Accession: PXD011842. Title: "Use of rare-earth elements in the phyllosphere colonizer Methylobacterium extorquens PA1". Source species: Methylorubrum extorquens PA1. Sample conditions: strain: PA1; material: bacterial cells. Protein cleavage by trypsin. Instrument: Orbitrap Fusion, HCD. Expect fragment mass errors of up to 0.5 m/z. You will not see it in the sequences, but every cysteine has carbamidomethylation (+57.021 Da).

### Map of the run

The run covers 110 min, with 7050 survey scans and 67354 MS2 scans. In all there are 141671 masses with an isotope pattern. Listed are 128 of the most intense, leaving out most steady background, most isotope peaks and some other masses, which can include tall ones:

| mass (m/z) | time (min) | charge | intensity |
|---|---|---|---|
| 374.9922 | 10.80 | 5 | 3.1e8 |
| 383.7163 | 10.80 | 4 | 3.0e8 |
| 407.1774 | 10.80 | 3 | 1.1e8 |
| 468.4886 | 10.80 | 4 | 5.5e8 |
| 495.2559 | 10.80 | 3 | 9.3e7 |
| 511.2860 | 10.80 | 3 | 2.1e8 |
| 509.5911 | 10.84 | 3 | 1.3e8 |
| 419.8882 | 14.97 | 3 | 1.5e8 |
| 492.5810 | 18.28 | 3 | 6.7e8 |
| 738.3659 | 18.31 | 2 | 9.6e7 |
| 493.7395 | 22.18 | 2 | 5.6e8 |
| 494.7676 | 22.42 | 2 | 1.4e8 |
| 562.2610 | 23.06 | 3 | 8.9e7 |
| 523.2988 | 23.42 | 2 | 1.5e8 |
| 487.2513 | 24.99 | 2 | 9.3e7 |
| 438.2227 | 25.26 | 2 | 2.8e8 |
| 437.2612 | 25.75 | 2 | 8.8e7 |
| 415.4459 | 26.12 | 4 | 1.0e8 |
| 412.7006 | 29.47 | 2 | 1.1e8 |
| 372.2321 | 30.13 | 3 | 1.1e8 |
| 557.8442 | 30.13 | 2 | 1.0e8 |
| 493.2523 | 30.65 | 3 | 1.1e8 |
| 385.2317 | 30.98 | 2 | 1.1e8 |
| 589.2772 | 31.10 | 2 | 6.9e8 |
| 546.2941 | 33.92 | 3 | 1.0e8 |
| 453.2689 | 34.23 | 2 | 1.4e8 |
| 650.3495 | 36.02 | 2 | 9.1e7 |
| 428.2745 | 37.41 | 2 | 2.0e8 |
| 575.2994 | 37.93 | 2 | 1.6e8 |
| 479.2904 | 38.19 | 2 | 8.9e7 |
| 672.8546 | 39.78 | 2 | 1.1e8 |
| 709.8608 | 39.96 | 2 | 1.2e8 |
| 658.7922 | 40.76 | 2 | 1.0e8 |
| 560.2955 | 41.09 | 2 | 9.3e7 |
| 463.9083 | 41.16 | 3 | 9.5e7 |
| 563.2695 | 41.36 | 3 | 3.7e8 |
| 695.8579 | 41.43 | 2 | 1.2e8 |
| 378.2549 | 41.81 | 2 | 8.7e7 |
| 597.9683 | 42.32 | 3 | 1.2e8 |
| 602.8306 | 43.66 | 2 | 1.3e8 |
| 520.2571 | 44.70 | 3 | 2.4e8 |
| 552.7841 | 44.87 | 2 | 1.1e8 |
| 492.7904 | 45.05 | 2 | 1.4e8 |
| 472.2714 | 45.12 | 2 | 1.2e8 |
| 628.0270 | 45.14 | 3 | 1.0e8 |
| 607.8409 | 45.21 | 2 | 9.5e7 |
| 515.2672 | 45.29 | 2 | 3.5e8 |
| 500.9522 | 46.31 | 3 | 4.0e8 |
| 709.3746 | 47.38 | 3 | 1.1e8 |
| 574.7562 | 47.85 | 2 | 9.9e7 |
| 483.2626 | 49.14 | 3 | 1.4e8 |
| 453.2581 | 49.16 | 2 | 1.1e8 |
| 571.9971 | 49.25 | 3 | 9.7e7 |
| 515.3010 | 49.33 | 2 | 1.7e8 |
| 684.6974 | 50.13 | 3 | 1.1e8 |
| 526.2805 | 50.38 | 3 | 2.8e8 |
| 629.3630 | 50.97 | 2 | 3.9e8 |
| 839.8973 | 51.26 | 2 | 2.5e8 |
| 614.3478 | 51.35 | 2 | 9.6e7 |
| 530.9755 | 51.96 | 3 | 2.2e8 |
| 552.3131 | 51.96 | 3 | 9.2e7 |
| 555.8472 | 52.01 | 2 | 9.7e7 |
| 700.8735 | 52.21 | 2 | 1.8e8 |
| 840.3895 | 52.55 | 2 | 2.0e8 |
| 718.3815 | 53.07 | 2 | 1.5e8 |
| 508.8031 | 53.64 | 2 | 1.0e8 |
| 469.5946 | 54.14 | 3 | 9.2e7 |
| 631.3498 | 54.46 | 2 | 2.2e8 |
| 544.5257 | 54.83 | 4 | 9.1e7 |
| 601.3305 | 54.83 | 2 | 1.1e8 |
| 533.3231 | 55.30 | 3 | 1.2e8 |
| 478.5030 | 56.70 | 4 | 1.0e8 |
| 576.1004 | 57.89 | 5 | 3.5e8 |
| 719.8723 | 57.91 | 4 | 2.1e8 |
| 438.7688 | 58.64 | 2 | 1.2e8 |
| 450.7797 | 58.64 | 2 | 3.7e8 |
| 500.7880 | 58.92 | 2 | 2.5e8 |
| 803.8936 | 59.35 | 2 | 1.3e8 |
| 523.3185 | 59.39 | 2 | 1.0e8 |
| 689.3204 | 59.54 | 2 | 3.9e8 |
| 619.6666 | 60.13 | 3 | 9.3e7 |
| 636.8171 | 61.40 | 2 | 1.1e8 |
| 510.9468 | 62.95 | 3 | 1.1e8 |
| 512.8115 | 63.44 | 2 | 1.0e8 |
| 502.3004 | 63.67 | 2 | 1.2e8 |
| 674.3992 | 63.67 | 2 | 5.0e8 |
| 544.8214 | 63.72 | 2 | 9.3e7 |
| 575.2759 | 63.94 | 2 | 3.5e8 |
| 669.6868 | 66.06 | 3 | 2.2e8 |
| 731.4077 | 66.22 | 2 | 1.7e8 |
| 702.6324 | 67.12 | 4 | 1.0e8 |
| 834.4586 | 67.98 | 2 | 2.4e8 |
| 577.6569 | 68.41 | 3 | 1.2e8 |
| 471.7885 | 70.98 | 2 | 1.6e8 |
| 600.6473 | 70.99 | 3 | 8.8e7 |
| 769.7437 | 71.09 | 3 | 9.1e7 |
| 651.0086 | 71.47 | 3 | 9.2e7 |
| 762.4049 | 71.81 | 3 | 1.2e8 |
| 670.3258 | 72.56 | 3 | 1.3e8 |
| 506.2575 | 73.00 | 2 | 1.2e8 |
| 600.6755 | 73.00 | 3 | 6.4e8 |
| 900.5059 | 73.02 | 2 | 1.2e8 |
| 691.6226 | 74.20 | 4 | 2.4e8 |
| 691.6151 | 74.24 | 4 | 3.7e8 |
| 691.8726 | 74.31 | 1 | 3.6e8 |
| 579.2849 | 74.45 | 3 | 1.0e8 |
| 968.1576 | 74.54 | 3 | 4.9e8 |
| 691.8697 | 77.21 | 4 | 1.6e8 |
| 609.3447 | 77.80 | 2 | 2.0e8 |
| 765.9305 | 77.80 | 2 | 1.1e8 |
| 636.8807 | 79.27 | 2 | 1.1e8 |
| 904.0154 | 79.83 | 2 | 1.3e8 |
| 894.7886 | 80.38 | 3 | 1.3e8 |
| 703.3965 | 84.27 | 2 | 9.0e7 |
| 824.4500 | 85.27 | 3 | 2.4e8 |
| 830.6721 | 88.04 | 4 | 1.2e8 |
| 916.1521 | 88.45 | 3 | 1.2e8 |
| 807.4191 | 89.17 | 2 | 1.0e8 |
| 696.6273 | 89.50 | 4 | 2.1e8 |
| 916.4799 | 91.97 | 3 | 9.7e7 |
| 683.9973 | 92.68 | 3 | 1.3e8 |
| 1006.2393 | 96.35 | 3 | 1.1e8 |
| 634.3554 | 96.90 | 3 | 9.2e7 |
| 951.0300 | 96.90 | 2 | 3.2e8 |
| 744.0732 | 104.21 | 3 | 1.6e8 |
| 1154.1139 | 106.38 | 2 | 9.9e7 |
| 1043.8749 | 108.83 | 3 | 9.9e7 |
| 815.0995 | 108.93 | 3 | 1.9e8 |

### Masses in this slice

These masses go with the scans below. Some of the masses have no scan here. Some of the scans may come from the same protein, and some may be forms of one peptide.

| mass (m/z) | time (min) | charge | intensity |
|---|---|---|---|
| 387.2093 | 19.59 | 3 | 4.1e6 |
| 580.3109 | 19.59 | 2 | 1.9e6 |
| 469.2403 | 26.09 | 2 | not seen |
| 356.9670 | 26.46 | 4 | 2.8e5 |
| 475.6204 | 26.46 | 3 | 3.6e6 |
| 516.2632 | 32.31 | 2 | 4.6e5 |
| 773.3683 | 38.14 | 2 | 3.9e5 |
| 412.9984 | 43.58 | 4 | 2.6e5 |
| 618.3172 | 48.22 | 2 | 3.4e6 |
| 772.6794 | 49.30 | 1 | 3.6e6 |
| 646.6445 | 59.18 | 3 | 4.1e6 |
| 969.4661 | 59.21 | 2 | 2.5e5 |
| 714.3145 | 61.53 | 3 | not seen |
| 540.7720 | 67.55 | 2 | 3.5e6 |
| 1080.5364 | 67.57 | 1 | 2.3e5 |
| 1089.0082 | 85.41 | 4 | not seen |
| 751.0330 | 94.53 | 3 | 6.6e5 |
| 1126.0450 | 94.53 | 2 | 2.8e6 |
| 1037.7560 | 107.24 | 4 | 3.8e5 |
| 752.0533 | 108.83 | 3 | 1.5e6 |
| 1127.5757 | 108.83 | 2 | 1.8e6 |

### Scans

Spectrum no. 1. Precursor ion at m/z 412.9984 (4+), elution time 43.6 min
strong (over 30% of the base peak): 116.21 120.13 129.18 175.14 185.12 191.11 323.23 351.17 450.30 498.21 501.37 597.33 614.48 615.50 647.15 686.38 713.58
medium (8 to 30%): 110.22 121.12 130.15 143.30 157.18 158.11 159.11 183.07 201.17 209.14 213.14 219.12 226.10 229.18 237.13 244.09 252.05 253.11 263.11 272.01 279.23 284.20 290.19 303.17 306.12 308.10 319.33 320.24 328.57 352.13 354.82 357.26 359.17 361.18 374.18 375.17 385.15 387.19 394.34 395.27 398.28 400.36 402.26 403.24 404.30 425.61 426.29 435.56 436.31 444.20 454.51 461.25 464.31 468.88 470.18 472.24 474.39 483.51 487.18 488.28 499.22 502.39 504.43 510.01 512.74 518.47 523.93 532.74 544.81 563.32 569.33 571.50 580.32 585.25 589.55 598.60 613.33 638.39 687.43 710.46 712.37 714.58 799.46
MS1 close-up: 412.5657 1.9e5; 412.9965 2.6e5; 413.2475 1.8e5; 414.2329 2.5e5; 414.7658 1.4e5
Putative peptide: LDKDLVDHVIVVKR
Estimated probability: 99%
Protein: Acetyl-coenzyme A synthetase (acsA, A9W5V0, Methylorubrum extorquens)
Fragment annotation:
| m/z | ion |
|---|---|
| 157.18 | y1-H2O |
| 175.14 | y1 |
| 201.17 | a2 |
| 229.18 | b2 |
| 303.17 | y2 |
| 357.26 | b3 |
| 400.36 | b7(2+) |
| 402.26 | y3 |
| 468.88 | b8(2+) |
| 472.24 | b4 |
| 483.51 | y8(2+) |
| 501.37 | y4 |
| 502.39 | y4 M+1 |
| 518.47 | b9(2+) |
| 585.25 | b5 |
| 589.55 | y10(2+) |
| 614.48 | y5 |
| 647.15 | y11(2+) |
| 713.58 | y6 |
| 714.58 | y6 M+1 |
| 799.46 | b7 |

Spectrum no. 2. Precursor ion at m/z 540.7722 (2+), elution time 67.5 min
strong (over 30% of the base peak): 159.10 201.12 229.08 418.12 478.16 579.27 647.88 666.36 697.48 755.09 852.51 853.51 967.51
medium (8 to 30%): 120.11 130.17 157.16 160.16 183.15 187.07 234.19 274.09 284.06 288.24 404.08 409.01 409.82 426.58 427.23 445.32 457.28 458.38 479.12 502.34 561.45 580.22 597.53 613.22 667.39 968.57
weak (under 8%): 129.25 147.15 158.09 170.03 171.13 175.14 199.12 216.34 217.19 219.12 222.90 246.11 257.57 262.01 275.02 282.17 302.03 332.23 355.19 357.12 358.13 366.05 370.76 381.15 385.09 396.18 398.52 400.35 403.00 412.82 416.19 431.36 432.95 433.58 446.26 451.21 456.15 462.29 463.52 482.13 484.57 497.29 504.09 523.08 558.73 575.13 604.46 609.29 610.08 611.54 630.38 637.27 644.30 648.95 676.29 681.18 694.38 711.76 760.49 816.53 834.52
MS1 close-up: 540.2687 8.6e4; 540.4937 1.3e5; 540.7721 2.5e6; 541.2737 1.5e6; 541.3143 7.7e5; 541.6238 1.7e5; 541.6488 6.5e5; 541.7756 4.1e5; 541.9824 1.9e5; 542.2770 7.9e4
Putative peptide: IDWSTPFSK
Estimated probability: 99%
Protein: Acetyl-coenzyme A synthetase (acsA, A9W5V0, Methylorubrum extorquens)
Fragment annotation:
| m/z | ion |
|---|---|
| 120.11 | Imm-F |
| 130.17 | y1-NH3 |
| 147.15 | y1 |
| 159.10 | Imm-W |
| 201.12 | a2 |
| 229.08 | b2 |
| 234.19 | y2 |
| 381.15 | y3 |
| 478.16 | y4 |
| 479.12 | y4 M+1 |
| 502.34 | b4 |
| 579.27 | y5 |
| 580.22 | y5 M+1 |
| 666.36 | y6 |
| 667.39 | y6 M+1 |
| 834.52 | y7-H2O |
| 852.51 | y7 |
| 853.51 | y7 M+1 |
| 967.51 | y8 |
| 968.57 | y8 M+1 |

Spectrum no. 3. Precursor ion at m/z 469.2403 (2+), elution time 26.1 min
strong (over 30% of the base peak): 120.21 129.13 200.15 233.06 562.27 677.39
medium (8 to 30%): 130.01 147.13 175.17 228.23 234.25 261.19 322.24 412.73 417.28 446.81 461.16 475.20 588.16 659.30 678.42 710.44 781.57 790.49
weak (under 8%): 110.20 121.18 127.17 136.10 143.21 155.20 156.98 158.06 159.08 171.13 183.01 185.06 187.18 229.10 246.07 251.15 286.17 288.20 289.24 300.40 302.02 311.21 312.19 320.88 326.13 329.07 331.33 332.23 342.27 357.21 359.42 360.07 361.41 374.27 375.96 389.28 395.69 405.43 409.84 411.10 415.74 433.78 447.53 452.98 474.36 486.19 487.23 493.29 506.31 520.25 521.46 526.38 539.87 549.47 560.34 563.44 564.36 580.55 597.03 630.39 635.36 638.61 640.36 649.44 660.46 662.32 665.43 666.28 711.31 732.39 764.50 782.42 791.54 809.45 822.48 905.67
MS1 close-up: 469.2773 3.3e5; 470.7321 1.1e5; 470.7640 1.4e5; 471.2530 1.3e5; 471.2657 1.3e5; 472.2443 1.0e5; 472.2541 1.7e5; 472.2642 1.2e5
Putative peptide: FLDTTGQR
Estimated probability: 99%
Protein: ABC transporter permease (BK022_10795, A0A1S1P7L9, Methylorubrum extorquens)
Fragment annotation:
| m/z | ion |
|---|---|
| 175.17 | y1 |
| 233.06 | a2 |
| 261.19 | b2 |
| 286.17 | y2-NH3 |
| 560.34 | b5-H2O |
| 562.27 | y5 |
| 563.44 | y5 M+1 |
| 635.36 | b6 |
| 659.30 | y6-H2O |
| 660.46 | y6-H2O M+1 |
| 677.39 | y6 |
| 678.42 | y6 M+1 |
| 790.49 | y7 |
| 791.54 | y7 M+1 |

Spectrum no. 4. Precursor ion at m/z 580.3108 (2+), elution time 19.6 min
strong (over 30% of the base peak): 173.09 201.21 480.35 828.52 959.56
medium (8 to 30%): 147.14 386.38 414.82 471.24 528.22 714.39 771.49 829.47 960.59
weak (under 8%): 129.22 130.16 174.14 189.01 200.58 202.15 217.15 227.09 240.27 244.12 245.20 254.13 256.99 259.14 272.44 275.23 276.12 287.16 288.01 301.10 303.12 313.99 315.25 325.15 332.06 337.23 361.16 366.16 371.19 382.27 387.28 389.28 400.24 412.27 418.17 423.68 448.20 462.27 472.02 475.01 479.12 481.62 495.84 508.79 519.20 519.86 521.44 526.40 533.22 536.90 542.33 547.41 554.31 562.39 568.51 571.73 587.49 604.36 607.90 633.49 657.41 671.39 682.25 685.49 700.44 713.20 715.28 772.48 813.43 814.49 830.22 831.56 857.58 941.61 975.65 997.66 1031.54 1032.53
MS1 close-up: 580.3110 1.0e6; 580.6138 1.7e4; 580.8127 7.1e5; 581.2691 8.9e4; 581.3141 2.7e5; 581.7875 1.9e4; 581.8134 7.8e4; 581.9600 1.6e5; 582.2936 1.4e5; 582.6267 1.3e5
Putative peptide: SLMGGGEGPVKK
Estimated probability: 99%
Protein: Acetyl-coenzyme A synthetase (acsA, A9W5V0, Methylorubrum extorquens)
Fragment annotation:
| m/z | ion |
|---|---|
| 129.22 | y1-H2O |
| 147.14 | y1 |
| 173.09 | a2 |
| 201.21 | b2 |
| 275.23 | y2 |
| 361.16 | a4 |
| 386.38 | y8(2+) |
| 414.82 | y9(2+) |
| 471.24 | y4 or y10-H2O(2+) |
| 480.35 | y10(2+) |
| 536.90 | y11(2+) |
| 657.41 | y6 |
| 714.39 | y7 |
| 715.28 | y7 M+1 |
| 771.49 | y8 |
| 772.48 | y8 M+1 |
| 828.52 | y9 |
| 829.47 | y9 M+1 |
| 959.56 | y10 |
| 960.59 | y10 M+1 |

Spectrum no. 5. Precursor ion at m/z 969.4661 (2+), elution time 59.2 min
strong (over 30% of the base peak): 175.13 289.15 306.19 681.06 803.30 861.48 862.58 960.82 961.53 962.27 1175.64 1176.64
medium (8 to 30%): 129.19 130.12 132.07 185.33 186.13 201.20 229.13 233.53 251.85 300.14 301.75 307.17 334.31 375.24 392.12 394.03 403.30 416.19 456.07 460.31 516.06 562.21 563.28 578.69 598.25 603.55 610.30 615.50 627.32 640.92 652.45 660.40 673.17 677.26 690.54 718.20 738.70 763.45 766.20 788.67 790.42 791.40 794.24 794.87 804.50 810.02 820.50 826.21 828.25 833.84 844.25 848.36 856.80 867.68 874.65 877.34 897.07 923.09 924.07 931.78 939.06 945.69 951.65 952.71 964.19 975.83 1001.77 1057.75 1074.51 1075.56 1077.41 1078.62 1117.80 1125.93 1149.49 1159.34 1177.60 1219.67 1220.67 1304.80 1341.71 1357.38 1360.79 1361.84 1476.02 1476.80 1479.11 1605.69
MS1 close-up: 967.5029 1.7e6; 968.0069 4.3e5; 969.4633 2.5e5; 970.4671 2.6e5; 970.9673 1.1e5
Putative peptide: WFEDGKTNVALNCIDR
Estimated probability: 99%
Protein: Acetyl-coenzyme A synthetase (acsA, A9W5V0, Methylorubrum extorquens)
Fragment annotation:
| m/z | ion |
|---|---|
| 175.13 | y1 |
| 306.19 | a2 |
| 334.31 | b2 |
| 403.30 | y3 |
| 563.28 | y4 |
| 652.45 | y11(2+) |
| 660.40 | y5-NH3 |
| 677.26 | y5 |
| 681.06 | y12(2+) |
| 738.70 | y13(2+) |
| 763.45 | b6 |
| 790.42 | y6 |
| 803.30 | y14(2+) |
| 861.48 | y7 |
| 862.58 | y7 M+1 |
| 960.82 | prec-H2O(2+) |
| 1074.51 | y9 |
| 1077.41 | b9 |
| 1175.64 | y10 |
| 1176.64 | y10 M+1 |
| 1360.79 | y12 |

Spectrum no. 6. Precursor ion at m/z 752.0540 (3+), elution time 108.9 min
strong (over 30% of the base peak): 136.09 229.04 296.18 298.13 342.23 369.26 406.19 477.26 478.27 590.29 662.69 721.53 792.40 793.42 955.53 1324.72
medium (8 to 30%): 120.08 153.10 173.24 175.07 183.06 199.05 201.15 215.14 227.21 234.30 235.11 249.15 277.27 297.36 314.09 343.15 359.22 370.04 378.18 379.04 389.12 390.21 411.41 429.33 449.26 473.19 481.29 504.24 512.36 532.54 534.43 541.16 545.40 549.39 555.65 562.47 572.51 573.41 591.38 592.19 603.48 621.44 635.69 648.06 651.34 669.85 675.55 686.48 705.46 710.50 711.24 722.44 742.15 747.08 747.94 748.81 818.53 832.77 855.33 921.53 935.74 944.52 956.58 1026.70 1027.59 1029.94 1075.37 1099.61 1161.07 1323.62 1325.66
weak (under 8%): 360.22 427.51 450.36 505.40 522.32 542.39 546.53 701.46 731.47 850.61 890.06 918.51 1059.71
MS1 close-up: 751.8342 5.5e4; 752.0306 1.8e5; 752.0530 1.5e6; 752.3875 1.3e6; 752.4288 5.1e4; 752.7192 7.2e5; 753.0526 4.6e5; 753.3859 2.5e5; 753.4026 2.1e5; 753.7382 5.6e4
Putative peptide: VTLYLPMIPEAAYAMLACAR
Estimated probability: 99%
Protein: Acetyl-coenzyme A synthetase (acsA, A9W5V0, Methylorubrum extorquens)
Fragment annotation:
| m/z | ion |
|---|---|
| 136.09 | Imm-Y |
| 175.07 | y1 |
| 201.15 | b2 |
| 406.19 | y3 |
| 449.26 | a4 |
| 477.26 | y4 or b4 |
| 549.39 | y10(2+) |
| 590.29 | y5 |
| 591.38 | y5 M+1 |
| 662.69 | y12(2+) |
| 721.53 | y6 |
| 722.44 | y6 M+1 |
| 792.40 | y7 |
| 818.53 | b7 |
| 832.77 | y15(2+) or b15(2+) |
| 955.53 | y8 |
| 956.58 | y8 M+1 |
| 1323.62 | y12 |

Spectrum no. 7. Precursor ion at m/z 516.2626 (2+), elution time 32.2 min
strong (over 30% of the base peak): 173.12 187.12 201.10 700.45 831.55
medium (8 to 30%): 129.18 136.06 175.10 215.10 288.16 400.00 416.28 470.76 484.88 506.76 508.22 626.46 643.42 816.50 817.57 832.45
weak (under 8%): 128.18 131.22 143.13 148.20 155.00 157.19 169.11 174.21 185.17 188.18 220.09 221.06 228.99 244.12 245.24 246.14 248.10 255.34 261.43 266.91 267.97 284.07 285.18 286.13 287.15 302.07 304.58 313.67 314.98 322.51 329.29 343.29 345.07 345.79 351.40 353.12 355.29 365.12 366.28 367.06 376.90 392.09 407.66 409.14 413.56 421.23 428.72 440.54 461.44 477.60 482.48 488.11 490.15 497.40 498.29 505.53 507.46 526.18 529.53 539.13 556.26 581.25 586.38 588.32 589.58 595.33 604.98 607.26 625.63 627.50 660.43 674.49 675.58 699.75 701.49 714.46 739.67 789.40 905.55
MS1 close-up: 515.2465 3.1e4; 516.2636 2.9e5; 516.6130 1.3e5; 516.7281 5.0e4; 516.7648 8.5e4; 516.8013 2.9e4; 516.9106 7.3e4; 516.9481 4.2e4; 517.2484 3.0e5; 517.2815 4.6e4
Relative to scan 4, this peptide measures about 128.10 Da lighter. Recurring here: scan 4's b2. Shifted by that mass, divided by the ion's charge: that scan's y7 to 586.38 (y6 here), y8 to 643.42 (y7 here), y9 to 700.45 (y8 here), y10 to 831.55 (y9 here), y10(2+) to 416.28 (y9(2+) here).
Putative peptide: SLMGGGEGPVK
Estimated probability: 99%
Protein: Acetyl-coenzyme A synthetase (acsA, A9W5V0, Methylorubrum extorquens)
Fragment annotation:
| m/z | ion |
|---|---|
| 129.18 | y1-H2O |
| 173.12 | a2 |
| 201.10 | b2 |
| 246.14 | y2 |
| 343.29 | y3 |
| 416.28 | y9(2+) |
| 508.22 | prec-NH3(2+) |
| 586.38 | y6 |
| 626.46 | y7-NH3 |
| 627.50 | y7-NH3 M+1 |
| 643.42 | y7 |
| 700.45 | y8 |
| 701.49 | y8 M+1 |
| 831.55 | y9 |
| 832.45 | y9 M+1 |

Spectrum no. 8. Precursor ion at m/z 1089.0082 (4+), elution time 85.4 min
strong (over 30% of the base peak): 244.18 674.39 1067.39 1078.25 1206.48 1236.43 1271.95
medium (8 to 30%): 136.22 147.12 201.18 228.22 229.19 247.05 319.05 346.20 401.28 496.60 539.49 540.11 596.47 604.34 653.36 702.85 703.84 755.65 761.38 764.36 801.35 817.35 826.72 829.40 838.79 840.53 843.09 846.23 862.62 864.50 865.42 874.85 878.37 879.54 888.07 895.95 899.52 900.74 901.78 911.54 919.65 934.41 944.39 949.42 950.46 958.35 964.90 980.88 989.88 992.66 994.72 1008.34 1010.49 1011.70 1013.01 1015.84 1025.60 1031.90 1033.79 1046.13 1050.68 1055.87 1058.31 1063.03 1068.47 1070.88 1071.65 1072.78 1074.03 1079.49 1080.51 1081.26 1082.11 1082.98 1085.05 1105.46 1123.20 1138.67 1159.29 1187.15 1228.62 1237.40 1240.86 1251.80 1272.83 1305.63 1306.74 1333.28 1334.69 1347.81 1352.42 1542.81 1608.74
Putative peptide: DVYYHEAAEQVTDECPAEAVEAEHPLFILYTSGSTGQPK isolated at M+1
Estimated probability: 99%
Protein: Acetyl-coenzyme A synthetase (acsA, A9W5V0, Methylorubrum extorquens)
Fragment annotation:
| m/z | ion |
|---|---|
| 136.22 | Imm-Y |
| 147.12 | y1 |
| 244.18 | y2 |
| 653.36 | b11(2+) |
| 674.39 | y7 |
| 761.38 | y8 |
| 878.37 | b7 |
| 949.42 | b8 |
| 950.46 | b8 M+1 |
| 989.88 | b17(2+) |
| 1025.60 | y10 |
| 1123.20 | y21(2+) |
| 1138.67 | y11 |
| 1206.48 | b10 |
| 1251.80 | y12 |
| 1271.95 | y24(2+) |
| 1305.63 | b11 |
| 1306.74 | b11 M+1 |
| 1608.74 | y15 |

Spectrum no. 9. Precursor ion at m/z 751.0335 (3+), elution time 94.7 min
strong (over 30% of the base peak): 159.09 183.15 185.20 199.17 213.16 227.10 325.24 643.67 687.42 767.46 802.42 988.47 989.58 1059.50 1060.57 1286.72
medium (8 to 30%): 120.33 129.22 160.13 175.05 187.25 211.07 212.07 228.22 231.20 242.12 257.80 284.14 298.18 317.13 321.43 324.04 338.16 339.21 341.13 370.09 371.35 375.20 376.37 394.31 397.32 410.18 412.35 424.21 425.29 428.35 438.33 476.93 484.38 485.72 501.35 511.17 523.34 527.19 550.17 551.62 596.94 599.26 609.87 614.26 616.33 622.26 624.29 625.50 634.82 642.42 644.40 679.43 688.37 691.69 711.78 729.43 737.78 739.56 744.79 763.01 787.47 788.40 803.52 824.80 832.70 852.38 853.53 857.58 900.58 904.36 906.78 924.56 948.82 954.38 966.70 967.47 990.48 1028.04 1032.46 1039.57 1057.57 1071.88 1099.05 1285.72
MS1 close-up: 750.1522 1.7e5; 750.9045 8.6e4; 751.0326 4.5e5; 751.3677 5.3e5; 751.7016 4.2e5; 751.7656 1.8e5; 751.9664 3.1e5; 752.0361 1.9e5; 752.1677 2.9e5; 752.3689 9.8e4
Putative peptide: VLGSVGEPINPEAWDWYYR
Estimated probability: 99%
Protein: Acetyl-coenzyme A synthetase (acsA, A9W5V0, Methylorubrum extorquens)
Fragment annotation:
| m/z | ion |
|---|---|
| 159.09 | Imm-W |
| 175.05 | y1 |
| 185.20 | a2 |
| 213.16 | b2 |
| 338.16 | y2 |
| 428.35 | a5 |
| 438.33 | b5-H2O |
| 501.35 | y3 |
| 596.94 | b12(2+) |
| 642.42 | b7 |
| 643.67 | y9(2+) |
| 687.42 | y4 |
| 688.37 | y4 M+1 |
| 802.42 | y5 |
| 803.52 | y5 M+1 |
| 988.47 | y6 |
| 989.58 | y6 M+1 |
| 1059.50 | y7 |
| 1060.57 | y7 M+1 |

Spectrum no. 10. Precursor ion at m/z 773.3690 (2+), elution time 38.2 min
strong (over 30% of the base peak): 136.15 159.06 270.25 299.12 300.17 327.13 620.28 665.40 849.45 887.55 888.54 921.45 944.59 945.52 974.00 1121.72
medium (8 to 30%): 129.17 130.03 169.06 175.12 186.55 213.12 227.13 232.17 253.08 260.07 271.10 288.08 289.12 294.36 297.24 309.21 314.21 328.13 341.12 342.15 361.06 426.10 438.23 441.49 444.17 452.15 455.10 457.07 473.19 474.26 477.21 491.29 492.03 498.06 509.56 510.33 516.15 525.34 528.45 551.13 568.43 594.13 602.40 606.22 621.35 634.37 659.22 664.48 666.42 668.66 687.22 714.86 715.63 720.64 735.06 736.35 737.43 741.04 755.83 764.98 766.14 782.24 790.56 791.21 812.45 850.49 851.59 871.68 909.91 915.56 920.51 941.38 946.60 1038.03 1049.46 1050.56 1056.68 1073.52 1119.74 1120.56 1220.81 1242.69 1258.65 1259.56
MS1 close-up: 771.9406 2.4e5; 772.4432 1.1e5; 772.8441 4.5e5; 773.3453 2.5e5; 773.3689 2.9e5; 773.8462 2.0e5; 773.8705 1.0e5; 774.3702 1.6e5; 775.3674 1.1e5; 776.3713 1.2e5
Putative peptide: WTADQGPAVESASAR
Estimated probability: 99%
Protein: ABC transporter permease (BK022_10795, A0A1S1P7L9, Methylorubrum extorquens)
Fragment annotation:
| m/z | ion |
|---|---|
| 175.12 | y1 |
| 260.07 | a2 |
| 270.25 | b2-H2O |
| 288.08 | b2 |
| 341.12 | b3-H2O |
| 491.29 | y5 |
| 602.40 | b5 |
| 620.28 | y6 |
| 621.35 | y6 M+1 |
| 659.22 | b6 |
| 790.56 | y8 |
| 887.55 | y9 |
| 888.54 | y9 M+1 |
| 944.59 | y10 |
| 945.52 | y10 M+1 |
| 1258.65 | y13 |
| 1259.56 | y13 M+1 |

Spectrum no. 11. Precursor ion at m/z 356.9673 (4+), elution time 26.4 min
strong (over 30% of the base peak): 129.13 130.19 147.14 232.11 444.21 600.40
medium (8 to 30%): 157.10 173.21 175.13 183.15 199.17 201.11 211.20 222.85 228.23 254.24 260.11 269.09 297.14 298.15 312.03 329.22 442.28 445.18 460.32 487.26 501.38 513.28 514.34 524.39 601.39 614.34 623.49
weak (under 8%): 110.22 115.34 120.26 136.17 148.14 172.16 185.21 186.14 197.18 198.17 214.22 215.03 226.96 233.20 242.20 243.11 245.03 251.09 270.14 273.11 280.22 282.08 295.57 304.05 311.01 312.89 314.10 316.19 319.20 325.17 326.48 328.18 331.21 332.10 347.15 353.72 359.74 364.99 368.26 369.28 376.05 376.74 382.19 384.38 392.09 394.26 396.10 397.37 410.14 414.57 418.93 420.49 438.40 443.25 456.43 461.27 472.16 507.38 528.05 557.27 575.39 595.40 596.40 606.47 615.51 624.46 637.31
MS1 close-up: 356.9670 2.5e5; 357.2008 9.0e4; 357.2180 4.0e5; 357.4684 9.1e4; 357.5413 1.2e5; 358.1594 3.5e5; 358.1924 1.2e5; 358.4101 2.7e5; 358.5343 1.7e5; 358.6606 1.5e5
Putative peptide: KVPLKANVDEAIK
Estimated probability: 99%
Protein: Acetyl-coenzyme A synthetase (acsA, A9W5V0, Methylorubrum extorquens)
Fragment annotation:
| m/z | ion |
|---|---|
| 129.13 | y1-H2O |
| 147.14 | y1 |
| 211.20 | b2-NH3 |
| 228.23 | b2 |
| 260.11 | y2 |
| 325.17 | b3 |
| 331.21 | y3 |
| 438.40 | b4 |
| 442.28 | y4-H2O |
| 460.32 | y4 |
| 461.27 | y4 M+1 |
| 575.39 | y5 |

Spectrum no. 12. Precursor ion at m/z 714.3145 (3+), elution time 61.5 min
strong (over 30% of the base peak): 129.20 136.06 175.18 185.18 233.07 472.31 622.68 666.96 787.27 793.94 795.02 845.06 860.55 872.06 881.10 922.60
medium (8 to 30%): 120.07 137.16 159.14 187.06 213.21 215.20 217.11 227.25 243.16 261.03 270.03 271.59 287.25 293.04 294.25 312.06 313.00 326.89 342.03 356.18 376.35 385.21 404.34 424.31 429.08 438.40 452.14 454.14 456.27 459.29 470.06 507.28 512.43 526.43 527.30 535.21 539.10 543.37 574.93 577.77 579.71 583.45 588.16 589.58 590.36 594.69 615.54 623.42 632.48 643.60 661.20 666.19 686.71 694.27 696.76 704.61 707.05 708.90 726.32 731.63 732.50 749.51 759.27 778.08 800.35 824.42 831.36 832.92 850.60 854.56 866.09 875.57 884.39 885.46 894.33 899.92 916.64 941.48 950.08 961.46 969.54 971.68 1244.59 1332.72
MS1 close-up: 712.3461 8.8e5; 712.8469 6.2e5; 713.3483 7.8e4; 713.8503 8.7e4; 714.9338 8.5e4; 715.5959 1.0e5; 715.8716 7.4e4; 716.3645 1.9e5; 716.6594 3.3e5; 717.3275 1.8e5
Putative peptide: EMYEASVSGPETFWGEHGK
Estimated probability: 99%
Protein: Acetyl-coenzyme A synthetase (acsA, A9W5V0, Methylorubrum extorquens)
Fragment annotation:
| m/z | ion |
|---|---|
| 120.07 | Imm-F |
| 129.20 | y1-H2O |
| 136.06 | Imm-Y |
| 159.14 | Imm-W |
| 233.07 | a2 |
| 243.16 | b2-H2O |
| 261.03 | b2 |
| 424.31 | b3 |
| 470.06 | y4 |
| 526.43 | b10(2+) |
| 527.30 | y5 |
| 535.21 | b4-H2O |
| 622.68 | y11(2+) |
| 759.27 | y14(2+) |
| 795.02 | y15(2+) |
| 860.55 | y7 |
| 961.46 | y8 |
| 969.54 | b17(2+) |
| 1244.59 | y11 |

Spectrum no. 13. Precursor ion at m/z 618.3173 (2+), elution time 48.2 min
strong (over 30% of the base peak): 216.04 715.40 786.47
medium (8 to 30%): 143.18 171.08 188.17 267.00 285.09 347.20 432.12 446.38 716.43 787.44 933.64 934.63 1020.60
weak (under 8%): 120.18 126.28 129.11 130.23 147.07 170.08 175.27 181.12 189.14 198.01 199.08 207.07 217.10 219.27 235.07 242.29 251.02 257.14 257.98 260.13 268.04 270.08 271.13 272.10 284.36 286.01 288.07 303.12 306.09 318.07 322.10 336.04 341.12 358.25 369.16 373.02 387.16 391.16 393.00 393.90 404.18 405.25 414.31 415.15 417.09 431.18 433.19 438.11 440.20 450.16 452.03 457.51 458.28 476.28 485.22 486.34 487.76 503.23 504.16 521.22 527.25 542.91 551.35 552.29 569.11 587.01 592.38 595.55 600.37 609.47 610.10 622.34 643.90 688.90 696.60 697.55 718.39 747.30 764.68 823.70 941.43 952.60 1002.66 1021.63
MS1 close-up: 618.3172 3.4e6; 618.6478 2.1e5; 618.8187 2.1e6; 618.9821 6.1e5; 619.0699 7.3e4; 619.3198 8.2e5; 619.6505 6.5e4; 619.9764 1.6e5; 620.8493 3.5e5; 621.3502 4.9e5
Putative peptide: NTSFAPGDVSIK
Estimated probability: 99%
Protein: Acetyl-coenzyme A synthetase (acsA, A9W5V0, Methylorubrum extorquens)
Fragment annotation:
| m/z | ion |
|---|---|
| 120.18 | Imm-F |
| 129.11 | y1-H2O |
| 147.07 | y1 |
| 188.17 | a2 |
| 198.01 | b2-H2O |
| 199.08 | b2-NH3 |
| 216.04 | b2 |
| 242.29 | y2-H2O |
| 260.13 | y2 |
| 285.09 | b3-H2O |
| 303.12 | b3 |
| 347.20 | y3 |
| 432.12 | b4-H2O |
| 446.38 | y4 |
| 450.16 | b4 |
| 503.23 | b5-H2O |
| 521.22 | b5 |
| 715.40 | y7 |
| 716.43 | y7 M+1 |
| 786.47 | y8 |
| 787.44 | y8 M+1 |
| 933.64 | y9 |
| 934.63 | y9 M+1 |
| 1020.60 | y10 |
| 1021.63 | y10 M+1 |

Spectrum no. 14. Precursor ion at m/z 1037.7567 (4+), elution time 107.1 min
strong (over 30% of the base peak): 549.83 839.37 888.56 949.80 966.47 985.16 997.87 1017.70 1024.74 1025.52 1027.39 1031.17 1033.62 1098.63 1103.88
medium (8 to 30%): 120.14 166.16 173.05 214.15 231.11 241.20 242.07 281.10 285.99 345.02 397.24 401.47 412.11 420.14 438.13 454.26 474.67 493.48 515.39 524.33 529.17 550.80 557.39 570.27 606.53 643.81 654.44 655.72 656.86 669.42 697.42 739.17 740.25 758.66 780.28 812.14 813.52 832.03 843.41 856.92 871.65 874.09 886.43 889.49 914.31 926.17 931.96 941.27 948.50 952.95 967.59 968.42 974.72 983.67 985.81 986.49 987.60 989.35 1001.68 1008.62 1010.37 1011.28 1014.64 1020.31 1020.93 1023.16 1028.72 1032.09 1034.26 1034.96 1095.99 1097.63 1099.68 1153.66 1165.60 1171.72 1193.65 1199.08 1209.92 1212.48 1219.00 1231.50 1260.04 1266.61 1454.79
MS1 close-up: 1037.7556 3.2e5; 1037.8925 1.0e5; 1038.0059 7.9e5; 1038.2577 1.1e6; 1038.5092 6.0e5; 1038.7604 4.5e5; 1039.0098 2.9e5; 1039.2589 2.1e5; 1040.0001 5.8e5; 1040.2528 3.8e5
Putative peptide: none found

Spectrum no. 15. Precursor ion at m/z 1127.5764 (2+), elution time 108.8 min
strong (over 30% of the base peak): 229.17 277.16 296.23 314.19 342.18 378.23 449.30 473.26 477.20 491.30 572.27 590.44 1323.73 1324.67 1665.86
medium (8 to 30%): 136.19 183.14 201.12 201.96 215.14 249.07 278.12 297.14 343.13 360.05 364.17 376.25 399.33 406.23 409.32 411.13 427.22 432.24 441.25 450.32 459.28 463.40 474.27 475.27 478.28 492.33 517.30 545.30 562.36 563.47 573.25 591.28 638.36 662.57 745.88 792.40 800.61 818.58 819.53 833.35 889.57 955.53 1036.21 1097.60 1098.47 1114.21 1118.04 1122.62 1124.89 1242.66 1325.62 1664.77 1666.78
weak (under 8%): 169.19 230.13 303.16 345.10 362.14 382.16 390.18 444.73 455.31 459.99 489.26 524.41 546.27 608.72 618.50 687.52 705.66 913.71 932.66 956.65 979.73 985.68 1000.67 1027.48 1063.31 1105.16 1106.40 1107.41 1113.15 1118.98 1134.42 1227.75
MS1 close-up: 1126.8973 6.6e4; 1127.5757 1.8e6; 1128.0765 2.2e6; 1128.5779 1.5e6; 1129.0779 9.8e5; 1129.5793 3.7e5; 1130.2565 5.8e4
The same neutral mass as scan 6, in a different charge state and at about the same time. The peaks in common include scan 6's b2, b7, y3, y7, y8, y12 and y12(2+).
Putative peptide: VTLYLPMIPEAAYAMLACAR
Estimated probability: 99%
Protein: Acetyl-coenzyme A synthetase (acsA, A9W5V0, Methylorubrum extorquens)
Fragment annotation:
| m/z | ion |
|---|---|
| 136.19 | Imm-Y |
| 183.14 | b2-H2O |
| 201.12 | b2 |
| 229.17 | y2-NH3 |
| 296.23 | b3-H2O |
| 314.19 | b3 |
| 406.23 | y3 |
| 449.30 | a4 |
| 459.28 | b4-H2O or y4-H2O |
| 477.20 | y4 or b4 |
| 562.36 | a5 |
| 572.27 | y5-H2O or b5-H2O |
| 590.44 | y5 or b5 |
| 662.57 | y12(2+) |
| 687.52 | b6 |
| 792.40 | y7 |
| 800.61 | b7-H2O |
| 818.58 | b7 |
| 819.53 | b7 M+1 |
| 889.57 | y16(2+) |
| 913.71 | b8-H2O |
| 955.53 | y8 |
| 956.65 | y8 M+1 |
| 1000.67 | a9 |
| 1027.48 | y18(2+) |
| 1097.60 | y10 |
| 1098.47 | y10 M+1 |
| 1323.73 | y12 |
| 1664.77 | y15 or b15 |

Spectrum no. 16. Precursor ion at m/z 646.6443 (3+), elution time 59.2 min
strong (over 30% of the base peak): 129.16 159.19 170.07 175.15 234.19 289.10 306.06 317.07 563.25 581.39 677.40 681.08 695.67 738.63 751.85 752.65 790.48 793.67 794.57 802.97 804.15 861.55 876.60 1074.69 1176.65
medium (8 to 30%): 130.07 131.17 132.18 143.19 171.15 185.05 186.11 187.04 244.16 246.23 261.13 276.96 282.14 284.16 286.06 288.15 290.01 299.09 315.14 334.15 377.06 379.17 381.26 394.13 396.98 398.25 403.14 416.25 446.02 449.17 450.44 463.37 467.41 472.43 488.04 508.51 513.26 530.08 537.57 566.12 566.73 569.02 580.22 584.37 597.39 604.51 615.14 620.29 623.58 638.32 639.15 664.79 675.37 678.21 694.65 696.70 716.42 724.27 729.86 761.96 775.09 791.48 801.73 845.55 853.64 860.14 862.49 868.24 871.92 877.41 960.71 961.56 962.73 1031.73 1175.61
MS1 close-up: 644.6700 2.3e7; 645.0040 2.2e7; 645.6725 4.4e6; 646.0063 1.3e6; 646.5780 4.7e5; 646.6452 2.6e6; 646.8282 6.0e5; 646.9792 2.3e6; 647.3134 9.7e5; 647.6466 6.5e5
The same neutral mass as scan 5, at another charge and at about the same time. Recurring here: that scan's y5, y6, y7, y9, y10, y12(2+), y13(2+) and y14(2+).
Putative peptide: WFEDGKTNVALNCIDR
Estimated probability: 99%
Protein: Acetyl-coenzyme A synthetase (acsA, A9W5V0, Methylorubrum extorquens)
Fragment annotation:
| m/z | ion |
|---|---|
| 159.19 | Imm-W |
| 175.15 | y1 |
| 334.15 | b2 |
| 463.37 | b3 |
| 563.25 | y4 |
| 677.40 | y5 |
| 678.21 | y5 M+1 |
| 681.08 | y12(2+) |
| 738.63 | y13(2+) |
| 790.48 | y6 |
| 791.48 | y6 M+1 |
| 802.97 | y14(2+) |
| 861.55 | y7 |
| 862.49 | y7 M+1 |
| 876.60 | y15(2+) |
| 1074.69 | y9 |
| 1175.61 | y10 |

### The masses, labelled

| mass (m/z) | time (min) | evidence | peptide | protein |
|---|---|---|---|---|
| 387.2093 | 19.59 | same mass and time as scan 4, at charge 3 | SLMGGGEGPVKK | acsA |
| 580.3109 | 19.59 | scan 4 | SLMGGGEGPVKK | acsA |
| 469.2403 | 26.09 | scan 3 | FLDTTGQR | ABC transporter permease (A0A1S1P7L9) |
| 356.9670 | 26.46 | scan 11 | KVPLKANVDEAIK | acsA |
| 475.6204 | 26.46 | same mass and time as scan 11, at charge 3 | KVPLKANVDEAIK | acsA |
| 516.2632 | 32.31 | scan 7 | SLMGGGEGPVK | acsA |
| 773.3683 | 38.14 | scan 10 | WTADQGPAVESASAR | ABC transporter permease (A0A1S1P7L9) |
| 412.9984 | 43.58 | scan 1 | LDKDLVDHVIVVKR | acsA |
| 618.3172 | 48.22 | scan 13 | NTSFAPGDVSIK | acsA |
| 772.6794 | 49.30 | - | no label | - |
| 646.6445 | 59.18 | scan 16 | WFEDGKTNVALNCIDR | acsA |
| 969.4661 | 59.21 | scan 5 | WFEDGKTNVALNCIDR | acsA |
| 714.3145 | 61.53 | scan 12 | EMYEASVSGPETFWGEHGK | acsA |
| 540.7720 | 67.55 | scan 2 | IDWSTPFSK | acsA |
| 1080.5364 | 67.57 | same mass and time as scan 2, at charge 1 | IDWSTPFSK | acsA |
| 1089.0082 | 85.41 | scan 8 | DVYYHEAAEQVTDECPAEAVEAEHPLFILYTSGSTGQPK isolated at M+1 | acsA |
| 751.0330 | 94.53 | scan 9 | VLGSVGEPINPEAWDWYYR | acsA |
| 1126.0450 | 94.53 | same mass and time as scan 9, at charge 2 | VLGSVGEPINPEAWDWYYR | acsA |
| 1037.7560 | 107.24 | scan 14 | no label | - |
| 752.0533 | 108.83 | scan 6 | VTLYLPMIPEAAYAMLACAR | acsA |
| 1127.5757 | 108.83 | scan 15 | VTLYLPMIPEAAYAMLACAR | acsA |

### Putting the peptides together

- Scans 1, 2, 4, 5, 6, 7, 8, 9, 11, 12, 13, 15 and 16: 11 peptides of Acetyl-coenzyme A synthetase (acsA, A9W5V0, Methylorubrum extorquens). These scans cover residues 25-43, 45-53, 56-83, 134-153, 194-206, 208-221, 233-271, 362-373 and 381-399 of its 649 residues.
- Scans 3 and 10: 2 peptides of ABC transporter permease (BK022_10795, A0A1S1P7L9, Methylorubrum extorquens). These scans cover residues 30-44 and 121-128 of its 382 residues.